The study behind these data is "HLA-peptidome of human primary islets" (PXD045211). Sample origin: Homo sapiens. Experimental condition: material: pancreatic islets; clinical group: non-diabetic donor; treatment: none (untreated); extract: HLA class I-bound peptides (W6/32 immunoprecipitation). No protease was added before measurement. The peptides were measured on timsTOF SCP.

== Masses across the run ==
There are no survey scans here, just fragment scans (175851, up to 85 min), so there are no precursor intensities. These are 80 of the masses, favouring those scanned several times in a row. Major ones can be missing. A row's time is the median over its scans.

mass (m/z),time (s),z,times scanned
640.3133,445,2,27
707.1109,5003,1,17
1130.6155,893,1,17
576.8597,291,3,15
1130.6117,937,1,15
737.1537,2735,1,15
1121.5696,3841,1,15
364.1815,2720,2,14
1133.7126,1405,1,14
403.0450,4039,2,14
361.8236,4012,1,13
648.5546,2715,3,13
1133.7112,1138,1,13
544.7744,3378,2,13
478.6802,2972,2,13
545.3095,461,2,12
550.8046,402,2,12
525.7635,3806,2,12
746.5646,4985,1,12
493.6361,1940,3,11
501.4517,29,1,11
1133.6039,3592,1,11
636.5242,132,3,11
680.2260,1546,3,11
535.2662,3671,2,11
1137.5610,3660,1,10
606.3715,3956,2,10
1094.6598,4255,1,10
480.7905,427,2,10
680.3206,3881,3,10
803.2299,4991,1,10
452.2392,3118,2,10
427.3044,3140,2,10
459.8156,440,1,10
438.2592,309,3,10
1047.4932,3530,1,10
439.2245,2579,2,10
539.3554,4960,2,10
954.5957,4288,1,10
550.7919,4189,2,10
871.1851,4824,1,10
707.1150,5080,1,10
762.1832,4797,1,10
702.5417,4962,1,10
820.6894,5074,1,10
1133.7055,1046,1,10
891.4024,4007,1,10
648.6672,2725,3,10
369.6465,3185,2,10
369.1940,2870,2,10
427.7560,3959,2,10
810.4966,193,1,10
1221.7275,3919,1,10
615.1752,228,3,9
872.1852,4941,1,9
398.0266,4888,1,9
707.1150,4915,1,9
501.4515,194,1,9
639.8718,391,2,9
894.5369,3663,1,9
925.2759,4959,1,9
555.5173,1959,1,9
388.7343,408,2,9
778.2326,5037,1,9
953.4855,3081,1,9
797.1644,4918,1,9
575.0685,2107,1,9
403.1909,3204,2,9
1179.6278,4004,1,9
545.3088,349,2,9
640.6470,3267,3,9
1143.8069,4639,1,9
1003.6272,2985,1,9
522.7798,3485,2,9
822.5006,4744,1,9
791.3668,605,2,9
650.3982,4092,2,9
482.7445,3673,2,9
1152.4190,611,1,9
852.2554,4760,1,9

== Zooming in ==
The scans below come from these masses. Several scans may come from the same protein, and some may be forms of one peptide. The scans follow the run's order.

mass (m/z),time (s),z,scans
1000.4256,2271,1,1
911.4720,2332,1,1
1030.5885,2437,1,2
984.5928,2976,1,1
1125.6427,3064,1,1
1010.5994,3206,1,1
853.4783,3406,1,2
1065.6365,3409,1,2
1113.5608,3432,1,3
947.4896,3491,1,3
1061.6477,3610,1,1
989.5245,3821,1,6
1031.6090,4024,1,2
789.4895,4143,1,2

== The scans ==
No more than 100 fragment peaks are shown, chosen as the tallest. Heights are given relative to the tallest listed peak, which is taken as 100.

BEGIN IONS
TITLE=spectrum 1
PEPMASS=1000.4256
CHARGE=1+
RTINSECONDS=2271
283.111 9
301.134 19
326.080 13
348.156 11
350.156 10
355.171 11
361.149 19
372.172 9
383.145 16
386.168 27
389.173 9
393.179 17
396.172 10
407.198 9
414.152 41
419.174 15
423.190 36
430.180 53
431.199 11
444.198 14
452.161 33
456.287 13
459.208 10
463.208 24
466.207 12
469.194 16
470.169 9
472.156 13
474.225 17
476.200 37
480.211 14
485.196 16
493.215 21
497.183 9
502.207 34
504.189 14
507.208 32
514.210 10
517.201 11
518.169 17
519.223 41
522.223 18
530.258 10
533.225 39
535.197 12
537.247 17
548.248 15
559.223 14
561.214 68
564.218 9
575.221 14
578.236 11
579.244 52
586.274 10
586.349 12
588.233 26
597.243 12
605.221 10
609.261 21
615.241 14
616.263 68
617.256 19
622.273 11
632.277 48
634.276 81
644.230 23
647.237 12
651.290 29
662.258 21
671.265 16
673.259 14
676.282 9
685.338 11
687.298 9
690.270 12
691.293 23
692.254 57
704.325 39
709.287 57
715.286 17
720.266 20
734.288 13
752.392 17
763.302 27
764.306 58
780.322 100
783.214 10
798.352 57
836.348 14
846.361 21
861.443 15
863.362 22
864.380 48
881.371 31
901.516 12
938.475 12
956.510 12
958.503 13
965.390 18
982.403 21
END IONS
Candidate: AMFNGGMATT
Match confidence: 99%
Alternative assignments: none
Protein: BTB/POZ domain-containing protein 1 (BTBD1, Q9H0C5) (or a close relative)
Ions assigned: 350.156: b3, 423.190: y4, 480.211: y5, 504.189: b5-17, 519.223: y6-18, 537.247: y6, 561.214: b6-17, 578.236: b6, 634.276: y7-17, 651.290: y7, 691.293: b7-18, 692.254: b7-17, 709.287: b7, 763.302: b8-17, 780.322: b8, 798.352: y8, 863.362: b9-18, 881.371: b9, 982.403: precursor-18

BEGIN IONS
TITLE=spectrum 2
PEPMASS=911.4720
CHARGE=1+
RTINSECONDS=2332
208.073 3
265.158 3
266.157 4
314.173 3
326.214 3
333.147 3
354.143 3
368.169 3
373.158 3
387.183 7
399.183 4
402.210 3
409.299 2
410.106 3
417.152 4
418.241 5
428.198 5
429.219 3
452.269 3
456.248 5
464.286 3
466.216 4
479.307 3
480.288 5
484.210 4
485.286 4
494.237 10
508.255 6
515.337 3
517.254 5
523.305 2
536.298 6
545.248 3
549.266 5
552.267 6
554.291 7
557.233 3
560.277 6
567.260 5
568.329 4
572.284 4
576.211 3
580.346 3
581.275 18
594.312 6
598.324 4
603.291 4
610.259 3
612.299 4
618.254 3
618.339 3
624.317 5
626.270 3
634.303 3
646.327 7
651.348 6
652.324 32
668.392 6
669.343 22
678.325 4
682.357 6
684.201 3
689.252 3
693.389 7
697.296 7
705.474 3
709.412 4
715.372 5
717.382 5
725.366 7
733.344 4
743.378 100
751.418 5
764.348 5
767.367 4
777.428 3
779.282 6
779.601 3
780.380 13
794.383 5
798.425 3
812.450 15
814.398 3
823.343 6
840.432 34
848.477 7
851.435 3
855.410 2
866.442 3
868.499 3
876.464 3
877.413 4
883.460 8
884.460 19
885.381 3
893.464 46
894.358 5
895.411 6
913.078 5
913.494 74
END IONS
Candidate: APPPMSAQL
Match confidence: 99%
Alternative assignments: none
Protein: Splicing factor 3B subunit 2 (SF3B2, Q13435)
Ions assigned: 266.157: b3, 418.241: y4, 494.237: b5, 549.266: y5, 581.275: b6, 624.317: a7, 634.303: b7-18, 646.327: y6, 652.324: b7, 725.366: y7-18, 743.378: y7, 780.380: b8, 840.432: y8, 893.464: precursor-18

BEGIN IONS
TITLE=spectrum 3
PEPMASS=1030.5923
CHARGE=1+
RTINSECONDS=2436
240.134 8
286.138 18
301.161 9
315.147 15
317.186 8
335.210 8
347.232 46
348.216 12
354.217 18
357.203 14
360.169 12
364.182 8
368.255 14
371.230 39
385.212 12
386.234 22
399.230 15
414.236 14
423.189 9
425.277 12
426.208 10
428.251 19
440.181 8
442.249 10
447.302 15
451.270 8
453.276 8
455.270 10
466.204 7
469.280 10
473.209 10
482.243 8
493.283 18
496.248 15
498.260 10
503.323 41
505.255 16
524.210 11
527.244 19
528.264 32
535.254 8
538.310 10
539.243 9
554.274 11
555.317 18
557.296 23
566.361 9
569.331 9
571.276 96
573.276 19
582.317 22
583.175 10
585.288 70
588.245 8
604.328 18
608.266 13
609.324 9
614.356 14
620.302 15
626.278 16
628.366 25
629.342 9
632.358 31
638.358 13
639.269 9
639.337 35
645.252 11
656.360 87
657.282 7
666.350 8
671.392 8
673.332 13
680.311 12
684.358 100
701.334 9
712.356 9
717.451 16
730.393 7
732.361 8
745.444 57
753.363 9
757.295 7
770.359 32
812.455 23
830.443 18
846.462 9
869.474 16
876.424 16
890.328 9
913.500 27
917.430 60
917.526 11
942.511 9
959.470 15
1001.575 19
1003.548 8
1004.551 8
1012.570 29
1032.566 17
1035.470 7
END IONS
Candidate: GLDIEGVKTV
Match confidence: 99%
Alternative assignments: none
Protein: Probable ATP-dependent RNA helicase DDX27 (DDX27, Q96GQ7)
Ions assigned: 286.138: b3, 347.232: y3, 371.230: a4, 386.234: int. GVKT, 399.230: b4, 414.236: int. EGVK, 503.323: y5, 528.264: b5, 557.296: a6, 585.288: b6, 614.356: y6-18, 632.358: y6, 656.360: a7, 666.350: b7-18, 684.358: b7, 745.444: y7, 812.455: b8, 913.500: b9, 1012.570: precursor-18

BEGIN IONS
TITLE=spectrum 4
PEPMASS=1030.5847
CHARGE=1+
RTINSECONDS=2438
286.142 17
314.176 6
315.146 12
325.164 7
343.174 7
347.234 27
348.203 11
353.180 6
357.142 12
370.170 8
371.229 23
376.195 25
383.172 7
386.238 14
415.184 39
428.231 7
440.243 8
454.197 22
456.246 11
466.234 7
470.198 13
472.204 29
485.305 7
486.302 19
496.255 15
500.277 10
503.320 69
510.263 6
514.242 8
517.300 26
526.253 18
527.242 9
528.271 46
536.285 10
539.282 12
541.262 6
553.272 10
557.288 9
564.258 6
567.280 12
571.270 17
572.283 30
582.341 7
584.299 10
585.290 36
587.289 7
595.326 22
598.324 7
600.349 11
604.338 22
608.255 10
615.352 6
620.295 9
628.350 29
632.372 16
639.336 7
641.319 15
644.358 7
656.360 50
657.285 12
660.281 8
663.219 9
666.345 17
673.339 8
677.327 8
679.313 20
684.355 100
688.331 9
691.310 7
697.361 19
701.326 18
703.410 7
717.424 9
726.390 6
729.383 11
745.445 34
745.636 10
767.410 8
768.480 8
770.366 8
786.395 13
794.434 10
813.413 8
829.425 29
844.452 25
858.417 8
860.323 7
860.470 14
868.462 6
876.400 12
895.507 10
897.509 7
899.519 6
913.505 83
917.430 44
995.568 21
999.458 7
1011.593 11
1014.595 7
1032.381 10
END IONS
Same precursor as scan 3 and at about the same time. The peaks in common include scan 3's b5, b6, b7, b9, y3, y5, y6 and y7.
Candidate: GLDIEGVKTV
Match confidence: 99%
Alternative assignments: none
Protein: Probable ATP-dependent RNA helicase DDX27 (DDX27, Q96GQ7)
Ions assigned: 286.142: b3, 347.234: y3, 386.238: int. GVKT, 415.184: int. DIEG, 485.305: y5-18, 486.302: y5-17, 500.277: a5, 503.320: y5, 510.263: b5-18, 528.271: b5, 557.288: a6, 567.280: b6-18, 585.290: b6, 615.352: y6-17, 632.372: y6, 656.360: a7, 666.345: b7-18, 684.355: b7, 745.445: y7, 794.434: b8-18, 860.470: y8, 895.507: b9-18, 913.505: b9

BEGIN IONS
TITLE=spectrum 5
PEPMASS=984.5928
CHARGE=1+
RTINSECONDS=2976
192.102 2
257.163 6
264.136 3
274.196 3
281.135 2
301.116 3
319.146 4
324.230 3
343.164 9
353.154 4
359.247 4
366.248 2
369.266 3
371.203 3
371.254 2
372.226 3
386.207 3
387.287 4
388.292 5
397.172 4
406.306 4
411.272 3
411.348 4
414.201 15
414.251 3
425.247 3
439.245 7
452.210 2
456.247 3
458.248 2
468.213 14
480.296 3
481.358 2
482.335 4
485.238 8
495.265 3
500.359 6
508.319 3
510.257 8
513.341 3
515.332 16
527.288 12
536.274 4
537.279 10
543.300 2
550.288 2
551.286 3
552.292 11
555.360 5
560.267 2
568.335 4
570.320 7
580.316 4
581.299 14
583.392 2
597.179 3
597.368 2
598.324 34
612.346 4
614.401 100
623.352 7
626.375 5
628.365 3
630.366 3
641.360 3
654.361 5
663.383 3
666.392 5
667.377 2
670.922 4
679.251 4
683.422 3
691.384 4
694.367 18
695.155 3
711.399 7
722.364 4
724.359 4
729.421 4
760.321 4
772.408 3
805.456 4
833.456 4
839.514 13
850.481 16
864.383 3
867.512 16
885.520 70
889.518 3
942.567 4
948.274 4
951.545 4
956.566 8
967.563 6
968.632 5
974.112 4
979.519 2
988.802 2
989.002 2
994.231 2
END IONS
Candidate: ALADNLLRV
Match confidence: 98%
Alternative assignments: none
Protein: Dipeptidase 1 (DPEP1, P16444)
Ions assigned: 301.116: int. ADN, 343.164: int. DNL, 369.266: y3-18, 414.201: int. LADN, 456.247: int. DNLL, 468.213: b5-17, 485.238: b5, 500.359: y4, 570.320: a6, 580.316: b6-18, 581.299: b6-17, 597.368: y5-17, 598.324: b6, 614.401: y5, 683.422: a7, 711.399: b7, 729.421: y6, 839.514: a8, 850.481: b8-17, 867.512: b8, 967.563: precursor-17

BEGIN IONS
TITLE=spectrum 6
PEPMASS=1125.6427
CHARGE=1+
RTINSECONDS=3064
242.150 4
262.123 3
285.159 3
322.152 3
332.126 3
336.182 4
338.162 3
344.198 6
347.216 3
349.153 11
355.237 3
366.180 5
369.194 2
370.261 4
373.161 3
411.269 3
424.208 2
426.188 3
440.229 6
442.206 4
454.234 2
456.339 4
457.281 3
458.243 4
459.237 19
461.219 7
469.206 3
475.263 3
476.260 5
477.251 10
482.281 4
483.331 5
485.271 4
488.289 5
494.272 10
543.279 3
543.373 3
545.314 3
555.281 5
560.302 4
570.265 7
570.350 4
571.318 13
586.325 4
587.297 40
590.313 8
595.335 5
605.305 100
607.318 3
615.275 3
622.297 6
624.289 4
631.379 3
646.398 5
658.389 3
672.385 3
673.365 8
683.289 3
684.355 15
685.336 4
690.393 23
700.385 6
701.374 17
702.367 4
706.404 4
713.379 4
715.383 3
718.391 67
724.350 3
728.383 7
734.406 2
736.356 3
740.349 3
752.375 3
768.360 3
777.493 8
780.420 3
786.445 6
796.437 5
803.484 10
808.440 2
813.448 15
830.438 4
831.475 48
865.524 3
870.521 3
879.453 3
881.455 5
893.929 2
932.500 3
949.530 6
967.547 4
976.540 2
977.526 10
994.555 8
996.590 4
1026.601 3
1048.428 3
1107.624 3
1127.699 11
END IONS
Candidate: FNSKQLLYL
Match confidence: 99%
Alternative assignments: none
Protein: Protein tyrosine phosphatase type IVA 1 (PTP4A1, Q93096) (or a close relative)
Ions assigned: 242.150: int. QL, 262.123: b2, 344.198: int. SKQ, 349.153: b3, 355.237: int. QLL, 457.281: int. SKQL, 458.243: int. NSKQ, 459.237: b4-18, 477.251: b4, 483.331: int. KQLL, 587.297: b5-18, 605.305: b5, 690.393: a6, 700.385: b6-18, 701.374: b6-17, 702.367: b6-17 isotope, 718.391: b6, 777.493: y6, 803.484: a7, 813.448: b7-18, 831.475: b7, 976.540: b8-18, 977.526: b8-17, 994.555: b8, 1107.624: precursor-18

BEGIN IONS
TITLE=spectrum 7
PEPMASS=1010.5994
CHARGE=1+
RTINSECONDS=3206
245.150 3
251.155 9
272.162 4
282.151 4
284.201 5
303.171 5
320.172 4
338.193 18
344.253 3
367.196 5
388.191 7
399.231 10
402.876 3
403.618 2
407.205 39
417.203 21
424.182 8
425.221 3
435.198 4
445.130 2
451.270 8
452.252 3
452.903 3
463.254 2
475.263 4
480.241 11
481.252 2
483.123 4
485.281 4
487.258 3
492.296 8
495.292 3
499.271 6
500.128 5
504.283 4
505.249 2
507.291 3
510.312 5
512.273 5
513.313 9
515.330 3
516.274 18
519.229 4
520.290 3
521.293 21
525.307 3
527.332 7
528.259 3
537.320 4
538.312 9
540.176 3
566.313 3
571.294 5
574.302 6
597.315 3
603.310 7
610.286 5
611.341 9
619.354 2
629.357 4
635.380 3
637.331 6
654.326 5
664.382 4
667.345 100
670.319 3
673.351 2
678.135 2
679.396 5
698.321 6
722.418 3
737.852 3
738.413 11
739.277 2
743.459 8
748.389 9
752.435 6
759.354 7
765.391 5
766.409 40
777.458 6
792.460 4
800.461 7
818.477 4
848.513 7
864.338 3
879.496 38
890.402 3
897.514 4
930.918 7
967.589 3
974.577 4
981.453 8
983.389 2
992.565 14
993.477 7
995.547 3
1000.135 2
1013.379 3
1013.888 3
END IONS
Candidate: HLSSIEVLI
Match confidence: 99%
Alternative assignments: none
Protein: Probable ATP-dependent RNA helicase DDX27 (DDX27, Q96GQ7)
Ions assigned: 251.155: b2, 338.193: b3, 344.253: y3, 407.205: b4-18, 417.203: int. SSIE, 425.221: b4, 510.312: a5, 520.290: b5-18, 538.312: b5, 667.345: b6, 738.413: a7, 748.389: b7-18, 766.409: b7, 879.496: b8, 992.565: precursor-18

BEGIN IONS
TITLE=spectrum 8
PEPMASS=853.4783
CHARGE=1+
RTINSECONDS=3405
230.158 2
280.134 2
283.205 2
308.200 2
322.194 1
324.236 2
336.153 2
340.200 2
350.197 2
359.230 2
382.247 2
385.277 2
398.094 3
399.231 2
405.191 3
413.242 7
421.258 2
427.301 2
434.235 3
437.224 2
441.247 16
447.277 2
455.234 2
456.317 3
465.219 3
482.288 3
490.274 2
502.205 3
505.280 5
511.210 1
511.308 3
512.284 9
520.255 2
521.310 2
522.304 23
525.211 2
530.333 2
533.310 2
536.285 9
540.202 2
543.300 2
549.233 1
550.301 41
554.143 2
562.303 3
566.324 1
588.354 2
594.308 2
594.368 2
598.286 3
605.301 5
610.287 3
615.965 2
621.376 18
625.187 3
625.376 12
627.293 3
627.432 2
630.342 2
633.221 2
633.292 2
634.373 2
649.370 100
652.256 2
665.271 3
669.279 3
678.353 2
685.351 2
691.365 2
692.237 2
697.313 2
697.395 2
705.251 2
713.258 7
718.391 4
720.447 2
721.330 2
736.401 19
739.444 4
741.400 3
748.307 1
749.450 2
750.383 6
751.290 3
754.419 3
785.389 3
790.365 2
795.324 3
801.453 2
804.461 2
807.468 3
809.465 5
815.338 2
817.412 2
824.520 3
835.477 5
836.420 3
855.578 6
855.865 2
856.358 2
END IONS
Candidate: IDLAHVSV
Match confidence: 99%
Alternative assignments: none
Protein: Dipeptidase 1 (DPEP1, P16444)
Ions assigned: 322.194: int. LAH, 413.242: b4, 421.258: int. LAHV, 441.247: y4, 512.284: y5, 522.304: a5, 550.301: b5, 621.376: a6, 625.376: y6, 649.370: b6, 718.391: b7-18, 736.401: b7, 835.477: precursor-18

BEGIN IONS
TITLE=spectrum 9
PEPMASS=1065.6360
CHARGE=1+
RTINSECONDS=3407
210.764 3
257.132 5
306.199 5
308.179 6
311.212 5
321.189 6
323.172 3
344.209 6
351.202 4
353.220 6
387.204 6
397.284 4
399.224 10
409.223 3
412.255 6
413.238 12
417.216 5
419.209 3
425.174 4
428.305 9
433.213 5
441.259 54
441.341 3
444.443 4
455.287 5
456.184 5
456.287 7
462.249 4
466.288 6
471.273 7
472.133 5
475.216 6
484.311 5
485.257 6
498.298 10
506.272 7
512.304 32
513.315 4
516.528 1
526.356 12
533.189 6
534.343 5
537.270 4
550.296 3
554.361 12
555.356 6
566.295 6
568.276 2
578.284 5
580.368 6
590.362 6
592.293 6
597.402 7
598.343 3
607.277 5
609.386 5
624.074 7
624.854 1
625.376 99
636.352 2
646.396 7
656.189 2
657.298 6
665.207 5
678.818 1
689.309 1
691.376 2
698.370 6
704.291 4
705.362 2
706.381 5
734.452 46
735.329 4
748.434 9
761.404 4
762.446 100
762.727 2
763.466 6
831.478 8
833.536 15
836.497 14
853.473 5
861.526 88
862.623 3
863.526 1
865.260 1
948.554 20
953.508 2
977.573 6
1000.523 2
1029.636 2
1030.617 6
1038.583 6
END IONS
Compared with scan 8, this peptide measures about 212.16 Da heavier. Shifted by that mass: scan 8's b5 to 762.446 (b7 here), b6 to 861.526 (b8 here), b7 to 948.554 (b9 here).
Candidate: VLIDLAHVSV
Match confidence: 99%
Alternative assignments: none
Protein: Dipeptidase 1 (DPEP1, P16444)
Ions assigned: 413.238: int. IDLA, 441.259: b4, 455.287: int. LIDL, 526.356: a5, 554.361: b5, 555.356: b5 isotope, 597.402: a6, 625.376: b6, 734.452: a7, 762.446: b7, 853.473: y8, 861.526: b8, 948.554: b9

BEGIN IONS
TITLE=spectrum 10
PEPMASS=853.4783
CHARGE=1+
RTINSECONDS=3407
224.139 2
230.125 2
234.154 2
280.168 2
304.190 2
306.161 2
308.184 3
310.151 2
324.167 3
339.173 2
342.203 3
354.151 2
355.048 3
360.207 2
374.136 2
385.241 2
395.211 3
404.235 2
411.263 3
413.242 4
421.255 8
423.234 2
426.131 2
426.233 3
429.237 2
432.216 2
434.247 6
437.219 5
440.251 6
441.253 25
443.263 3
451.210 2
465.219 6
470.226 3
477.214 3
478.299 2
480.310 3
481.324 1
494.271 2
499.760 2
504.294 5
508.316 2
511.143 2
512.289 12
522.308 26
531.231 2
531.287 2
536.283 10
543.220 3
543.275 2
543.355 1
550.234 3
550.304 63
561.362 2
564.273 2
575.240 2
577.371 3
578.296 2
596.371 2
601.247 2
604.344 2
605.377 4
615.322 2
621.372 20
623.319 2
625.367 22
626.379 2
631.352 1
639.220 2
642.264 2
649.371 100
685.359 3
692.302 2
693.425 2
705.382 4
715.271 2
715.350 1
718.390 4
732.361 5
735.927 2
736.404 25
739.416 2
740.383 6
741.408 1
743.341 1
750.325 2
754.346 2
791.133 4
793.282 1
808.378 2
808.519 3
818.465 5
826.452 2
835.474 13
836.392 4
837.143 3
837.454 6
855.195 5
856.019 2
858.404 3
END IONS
Same precursor as scan 8 and at about the same time. Shared peaks include that scan's b4, b5, b6, b7, y4, y5 and y6.
Candidate: IDLAHVSV
Match confidence: 99%
Alternative assignments: none
Protein: Dipeptidase 1 (DPEP1, P16444)
Ions assigned: 304.190: y3, 306.161: int. HVS-18, 324.167: int. HVS, 342.203: b3, 385.241: a4, 395.211: int. AHVS, 413.242: b4, 421.255: int. LAHV, 423.234: y4-18, 437.219: int. DLAH, 441.253: y4, 494.271: y5-18, 512.289: y5, 522.308: a5, 550.304: b5, 621.372: a6, 625.367: y6, 626.379: y6 isotope, 631.352: b6-18, 649.371: b6, 718.390: b7-18, 736.404: b7, 740.383: y7, 835.474: precursor-18

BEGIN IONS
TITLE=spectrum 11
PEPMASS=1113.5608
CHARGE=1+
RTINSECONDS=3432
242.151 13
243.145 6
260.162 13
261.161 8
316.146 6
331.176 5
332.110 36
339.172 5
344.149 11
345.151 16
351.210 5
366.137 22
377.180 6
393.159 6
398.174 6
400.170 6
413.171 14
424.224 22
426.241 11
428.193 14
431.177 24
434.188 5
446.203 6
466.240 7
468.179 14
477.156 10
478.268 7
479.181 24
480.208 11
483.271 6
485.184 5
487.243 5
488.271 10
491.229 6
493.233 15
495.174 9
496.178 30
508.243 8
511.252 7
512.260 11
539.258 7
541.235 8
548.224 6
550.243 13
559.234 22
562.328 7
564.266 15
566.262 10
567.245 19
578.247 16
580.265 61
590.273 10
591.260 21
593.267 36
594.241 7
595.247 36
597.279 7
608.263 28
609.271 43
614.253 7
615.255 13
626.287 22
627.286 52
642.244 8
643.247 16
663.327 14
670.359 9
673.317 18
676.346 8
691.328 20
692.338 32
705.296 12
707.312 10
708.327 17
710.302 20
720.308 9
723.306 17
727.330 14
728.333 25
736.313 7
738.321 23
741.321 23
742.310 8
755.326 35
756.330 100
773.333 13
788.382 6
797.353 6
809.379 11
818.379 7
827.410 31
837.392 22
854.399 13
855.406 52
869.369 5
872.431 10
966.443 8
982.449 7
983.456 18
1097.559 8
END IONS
Candidate: FLYSDEVQI
Match confidence: 90%
Alternative assignments: none
Protein: BTB/POZ domain-containing protein 1 (BTBD1, Q9H0C5) (or a close relative)
Ions assigned: 242.151: y2-18, 260.162: y2, 261.161: b2, 424.224: b3, 488.271: y4, 493.233: b4-18, 511.252: b4, 608.263: b5-18, 626.287: b5, 673.317: y6-17, 727.330: a6, 755.326: b6, 854.399: b7, 982.449: b8

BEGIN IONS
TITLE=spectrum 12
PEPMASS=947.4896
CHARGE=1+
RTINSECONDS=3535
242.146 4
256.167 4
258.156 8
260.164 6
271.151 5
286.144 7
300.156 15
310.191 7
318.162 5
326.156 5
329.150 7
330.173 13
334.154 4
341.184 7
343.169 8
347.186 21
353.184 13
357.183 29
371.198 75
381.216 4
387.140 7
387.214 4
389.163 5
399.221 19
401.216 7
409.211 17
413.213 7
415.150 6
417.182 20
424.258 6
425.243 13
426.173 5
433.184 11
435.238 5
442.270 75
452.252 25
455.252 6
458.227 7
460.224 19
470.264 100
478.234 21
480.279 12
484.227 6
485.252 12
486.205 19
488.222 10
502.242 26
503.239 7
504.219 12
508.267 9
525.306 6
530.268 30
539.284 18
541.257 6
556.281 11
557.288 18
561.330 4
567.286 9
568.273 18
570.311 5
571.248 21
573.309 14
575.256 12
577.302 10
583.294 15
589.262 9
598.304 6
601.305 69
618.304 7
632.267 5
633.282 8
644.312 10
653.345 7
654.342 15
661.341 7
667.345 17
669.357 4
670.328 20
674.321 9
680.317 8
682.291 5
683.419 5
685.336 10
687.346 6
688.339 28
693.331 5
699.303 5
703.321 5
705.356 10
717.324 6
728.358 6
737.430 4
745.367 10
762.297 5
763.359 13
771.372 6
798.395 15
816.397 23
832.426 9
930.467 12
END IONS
Candidate: ALADVMSQL
Match confidence: 99%
Alternative assignments: none
Protein: Probable ATP-dependent RNA helicase DDX27 (DDX27, Q96GQ7)
Ions assigned: 256.167: b3, 260.164: y2, 286.144: int. ADV, 300.156: int. LAD, 347.186: y3, 353.184: b4-18, 371.198: b4, 399.221: int. LADV, 417.182: int. ADVM, 433.184: int. DVMS, 442.270: a5, 452.252: b5-18, 460.224: y4-18, 470.264: b5, 478.234: y4, 573.309: a6, 577.302: y5, 583.294: b6-18, 601.305: b6, 670.328: b7-18, 674.321: y6-18, 688.339: b7, 745.367: y7-18, 763.359: y7, 798.395: b8-18, 816.397: b8, 930.467: precursor-17

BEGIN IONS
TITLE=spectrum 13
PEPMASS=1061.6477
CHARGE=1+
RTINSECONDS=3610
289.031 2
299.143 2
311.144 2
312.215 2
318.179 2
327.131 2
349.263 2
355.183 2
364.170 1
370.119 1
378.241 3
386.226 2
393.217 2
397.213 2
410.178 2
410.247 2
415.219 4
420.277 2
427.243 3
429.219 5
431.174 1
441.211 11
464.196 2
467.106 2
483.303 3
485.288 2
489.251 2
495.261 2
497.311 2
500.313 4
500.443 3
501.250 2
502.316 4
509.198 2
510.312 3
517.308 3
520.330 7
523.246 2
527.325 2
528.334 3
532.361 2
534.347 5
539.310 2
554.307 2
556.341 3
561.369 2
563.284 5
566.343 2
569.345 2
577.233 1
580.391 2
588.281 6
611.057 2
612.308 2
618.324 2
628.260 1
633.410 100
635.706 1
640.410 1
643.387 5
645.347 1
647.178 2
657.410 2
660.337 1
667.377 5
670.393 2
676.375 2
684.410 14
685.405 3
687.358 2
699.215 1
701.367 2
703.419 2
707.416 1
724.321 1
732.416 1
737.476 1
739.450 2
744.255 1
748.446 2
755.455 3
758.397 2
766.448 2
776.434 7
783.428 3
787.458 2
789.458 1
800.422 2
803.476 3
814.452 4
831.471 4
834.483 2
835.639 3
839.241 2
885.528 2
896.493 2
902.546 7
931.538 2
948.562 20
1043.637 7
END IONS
Candidate: LLSDVRFVL
Match confidence: 99%
Alternative assignments: none
Protein: BTB/POZ domain-containing protein 1 (BTBD1, Q9H0C5)
Ions assigned: 378.241: y3, 415.219: int. LSDV, 502.316: int. VRFV, 510.312: b5-18, 517.308: y4-17, 534.347: y4, 633.410: y5, 667.377: b6-17, 684.410: b6, 685.405: b6 isotope, 748.446: y6, 803.476: a7, 814.452: b7-17, 831.471: b7, 931.538: y8-17, 948.562: y8, 1043.637: precursor-18

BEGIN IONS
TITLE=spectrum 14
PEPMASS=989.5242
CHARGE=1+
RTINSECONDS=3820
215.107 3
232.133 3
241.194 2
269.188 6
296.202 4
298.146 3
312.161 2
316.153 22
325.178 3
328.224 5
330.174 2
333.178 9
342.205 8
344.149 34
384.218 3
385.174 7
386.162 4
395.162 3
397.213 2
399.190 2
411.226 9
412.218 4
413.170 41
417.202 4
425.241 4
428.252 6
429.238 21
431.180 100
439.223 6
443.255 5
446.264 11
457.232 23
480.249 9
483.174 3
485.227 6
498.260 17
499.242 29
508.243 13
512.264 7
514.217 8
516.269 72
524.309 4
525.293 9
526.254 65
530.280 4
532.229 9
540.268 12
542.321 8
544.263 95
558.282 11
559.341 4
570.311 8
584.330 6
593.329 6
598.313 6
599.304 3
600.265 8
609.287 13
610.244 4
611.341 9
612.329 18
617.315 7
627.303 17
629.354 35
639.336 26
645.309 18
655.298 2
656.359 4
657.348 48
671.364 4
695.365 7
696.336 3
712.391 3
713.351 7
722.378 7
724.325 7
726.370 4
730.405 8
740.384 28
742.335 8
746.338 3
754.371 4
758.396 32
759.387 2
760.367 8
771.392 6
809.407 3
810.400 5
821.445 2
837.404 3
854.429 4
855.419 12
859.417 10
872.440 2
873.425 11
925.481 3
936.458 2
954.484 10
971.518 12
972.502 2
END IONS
Candidate: SLDDLLTNV
Match confidence: 99%
Alternative assignments: none
Protein: Epoxide hydrolase 1 (EPHX1, P07099)
Ions assigned: 232.133: y2, 316.153: b3, 328.224: int. LLT, 333.178: y3, 342.205: int. DLL, 344.149: int. LDD, 413.170: b4-18, 428.252: y4-18, 429.238: y4-17, 431.180: b4, 443.255: int. DLLT, 446.264: y4, 457.232: int. LDDL, 516.269: a5, 526.254: b5-18, 542.321: y5-17, 544.263: b5, 559.341: y5, 629.354: a6, 639.336: b6-18, 656.359: y6-18, 657.348: b6, 730.405: a7, 740.384: b7-18, 758.396: b7, 759.387: b7 isotope, 771.392: y7-18, 854.429: b8-18, 855.419: b8-17, 872.440: b8, 971.518: precursor-18, 972.502: precursor-17

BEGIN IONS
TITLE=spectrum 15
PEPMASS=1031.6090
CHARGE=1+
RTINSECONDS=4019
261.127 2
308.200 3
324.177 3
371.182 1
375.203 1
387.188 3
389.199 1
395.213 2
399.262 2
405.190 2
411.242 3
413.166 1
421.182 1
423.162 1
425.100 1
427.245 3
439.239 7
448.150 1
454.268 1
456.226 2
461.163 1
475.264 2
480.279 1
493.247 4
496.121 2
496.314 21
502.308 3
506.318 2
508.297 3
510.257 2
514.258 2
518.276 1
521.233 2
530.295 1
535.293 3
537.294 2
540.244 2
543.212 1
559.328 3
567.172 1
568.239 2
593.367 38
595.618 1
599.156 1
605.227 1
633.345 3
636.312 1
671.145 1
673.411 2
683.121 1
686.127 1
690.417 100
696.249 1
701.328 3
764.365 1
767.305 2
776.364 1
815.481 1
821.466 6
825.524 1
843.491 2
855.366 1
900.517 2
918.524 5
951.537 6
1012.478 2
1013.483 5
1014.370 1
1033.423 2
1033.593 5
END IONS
Candidate: IPMPPPPLGL
Match confidence: 95%
Alternative assignments: none
Protein: Splicing factor 3B subunit 2 (SF3B2, Q13435)
Ions assigned: 308.200: int. PPL, 399.262: y4, 411.242: a4, 439.239: b4, 496.314: y5, 502.308: int. PPPPL, 518.276: b5-18, 559.328: int. PPPPLG, 593.367: y6, 633.345: b6, 690.417: y7, 815.481: a8, 821.466: y8, 843.491: b8, 900.517: b9, 918.524: y9

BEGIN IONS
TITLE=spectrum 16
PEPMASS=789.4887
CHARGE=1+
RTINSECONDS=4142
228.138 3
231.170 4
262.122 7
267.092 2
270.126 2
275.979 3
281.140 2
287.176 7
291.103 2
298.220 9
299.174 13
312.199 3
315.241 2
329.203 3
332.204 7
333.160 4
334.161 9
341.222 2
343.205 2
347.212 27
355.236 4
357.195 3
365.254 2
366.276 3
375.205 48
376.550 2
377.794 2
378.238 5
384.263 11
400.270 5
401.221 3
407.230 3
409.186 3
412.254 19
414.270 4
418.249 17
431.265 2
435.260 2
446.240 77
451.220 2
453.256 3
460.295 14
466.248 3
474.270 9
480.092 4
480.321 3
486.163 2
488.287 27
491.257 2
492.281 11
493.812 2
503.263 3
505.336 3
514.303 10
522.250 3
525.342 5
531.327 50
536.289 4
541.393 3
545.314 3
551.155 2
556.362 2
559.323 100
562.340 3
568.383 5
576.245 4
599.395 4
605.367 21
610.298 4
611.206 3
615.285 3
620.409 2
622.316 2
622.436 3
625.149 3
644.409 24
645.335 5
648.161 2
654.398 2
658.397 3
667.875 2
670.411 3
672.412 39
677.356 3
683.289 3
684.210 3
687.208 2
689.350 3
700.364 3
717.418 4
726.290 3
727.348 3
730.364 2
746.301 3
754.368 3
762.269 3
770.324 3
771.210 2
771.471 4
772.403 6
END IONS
Candidate: AIIGGFLV
Match confidence: 85%
Alternative assignments: IAINFIV - 5%
Different peptides fit this precursor.
Protein: Transmembrane protein 101 (TMEM101, Q96IK0)
Ions assigned, assuming the first: 228.138: int. IGG, 231.170: y2, 262.122: int. GGF, 341.222: int. IIGG, 355.236: b4, 375.205: int. IGGF, 378.238: y3, 384.263: a5, 412.254: b5, 435.260: y4, 492.281: y5, 531.327: a6, 559.323: b6, 605.367: y6, 644.409: a7, 654.398: b7-18, 672.412: b7, 771.471: precursor-18

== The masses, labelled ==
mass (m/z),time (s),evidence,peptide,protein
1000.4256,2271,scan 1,AMFNGGMATT,BTBD1 (or a close relative)
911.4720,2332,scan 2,APPPMSAQL,SF3B2
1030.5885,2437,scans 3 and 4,GLDIEGVKTV,DDX27
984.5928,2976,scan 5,ALADNLLRV,DPEP1
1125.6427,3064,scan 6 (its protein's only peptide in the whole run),FNSKQLLYL,PTP4A1 (or a close relative) (rests on one peptide)
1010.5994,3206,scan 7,HLSSIEVLI,DDX27
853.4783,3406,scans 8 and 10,IDLAHVSV,DPEP1
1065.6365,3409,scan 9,VLIDLAHVSV,DPEP1
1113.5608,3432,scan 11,FLYSDEVQI,BTBD1 (or a close relative)
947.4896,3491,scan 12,ALADVMSQL,DDX27
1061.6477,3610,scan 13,LLSDVRFVL,BTBD1
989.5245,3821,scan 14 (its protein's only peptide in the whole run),SLDDLLTNV,EPHX1 (rests on one peptide)
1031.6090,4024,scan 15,IPMPPPPLGL,SF3B2
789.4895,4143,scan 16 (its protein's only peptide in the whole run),AIIGGFLV,TMEM101 (rests on one peptide)

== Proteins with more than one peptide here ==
- Scans 1, 11 and 13: 3 peptides of BTB/POZ domain-containing protein 1 (BTBD1, Q9H0C5). These scans cover residues 67-75, 106-115 and 135-143 of its 482 residues. 2 of the peptides could also come from a close relative.
- Scans 2 and 15: 2 peptides of Splicing factor 3B subunit 2 (SF3B2, Q13435). These scans cover residues 79-87 and 90-99 of its 895 residues.
- Scans 3, 4, 7 and 12: 3 peptides of Probable ATP-dependent RNA helicase DDX27 (DDX27, Q96GQ7). These scans cover residues 69-77, 330-338 and 495-504 of its 765 residues.
- Scans 5, 8, 9 and 10: 3 peptides of Dipeptidase 1 (DPEP1, P16444). These scans cover residues 208-217 and 341-349 of its 411 residues.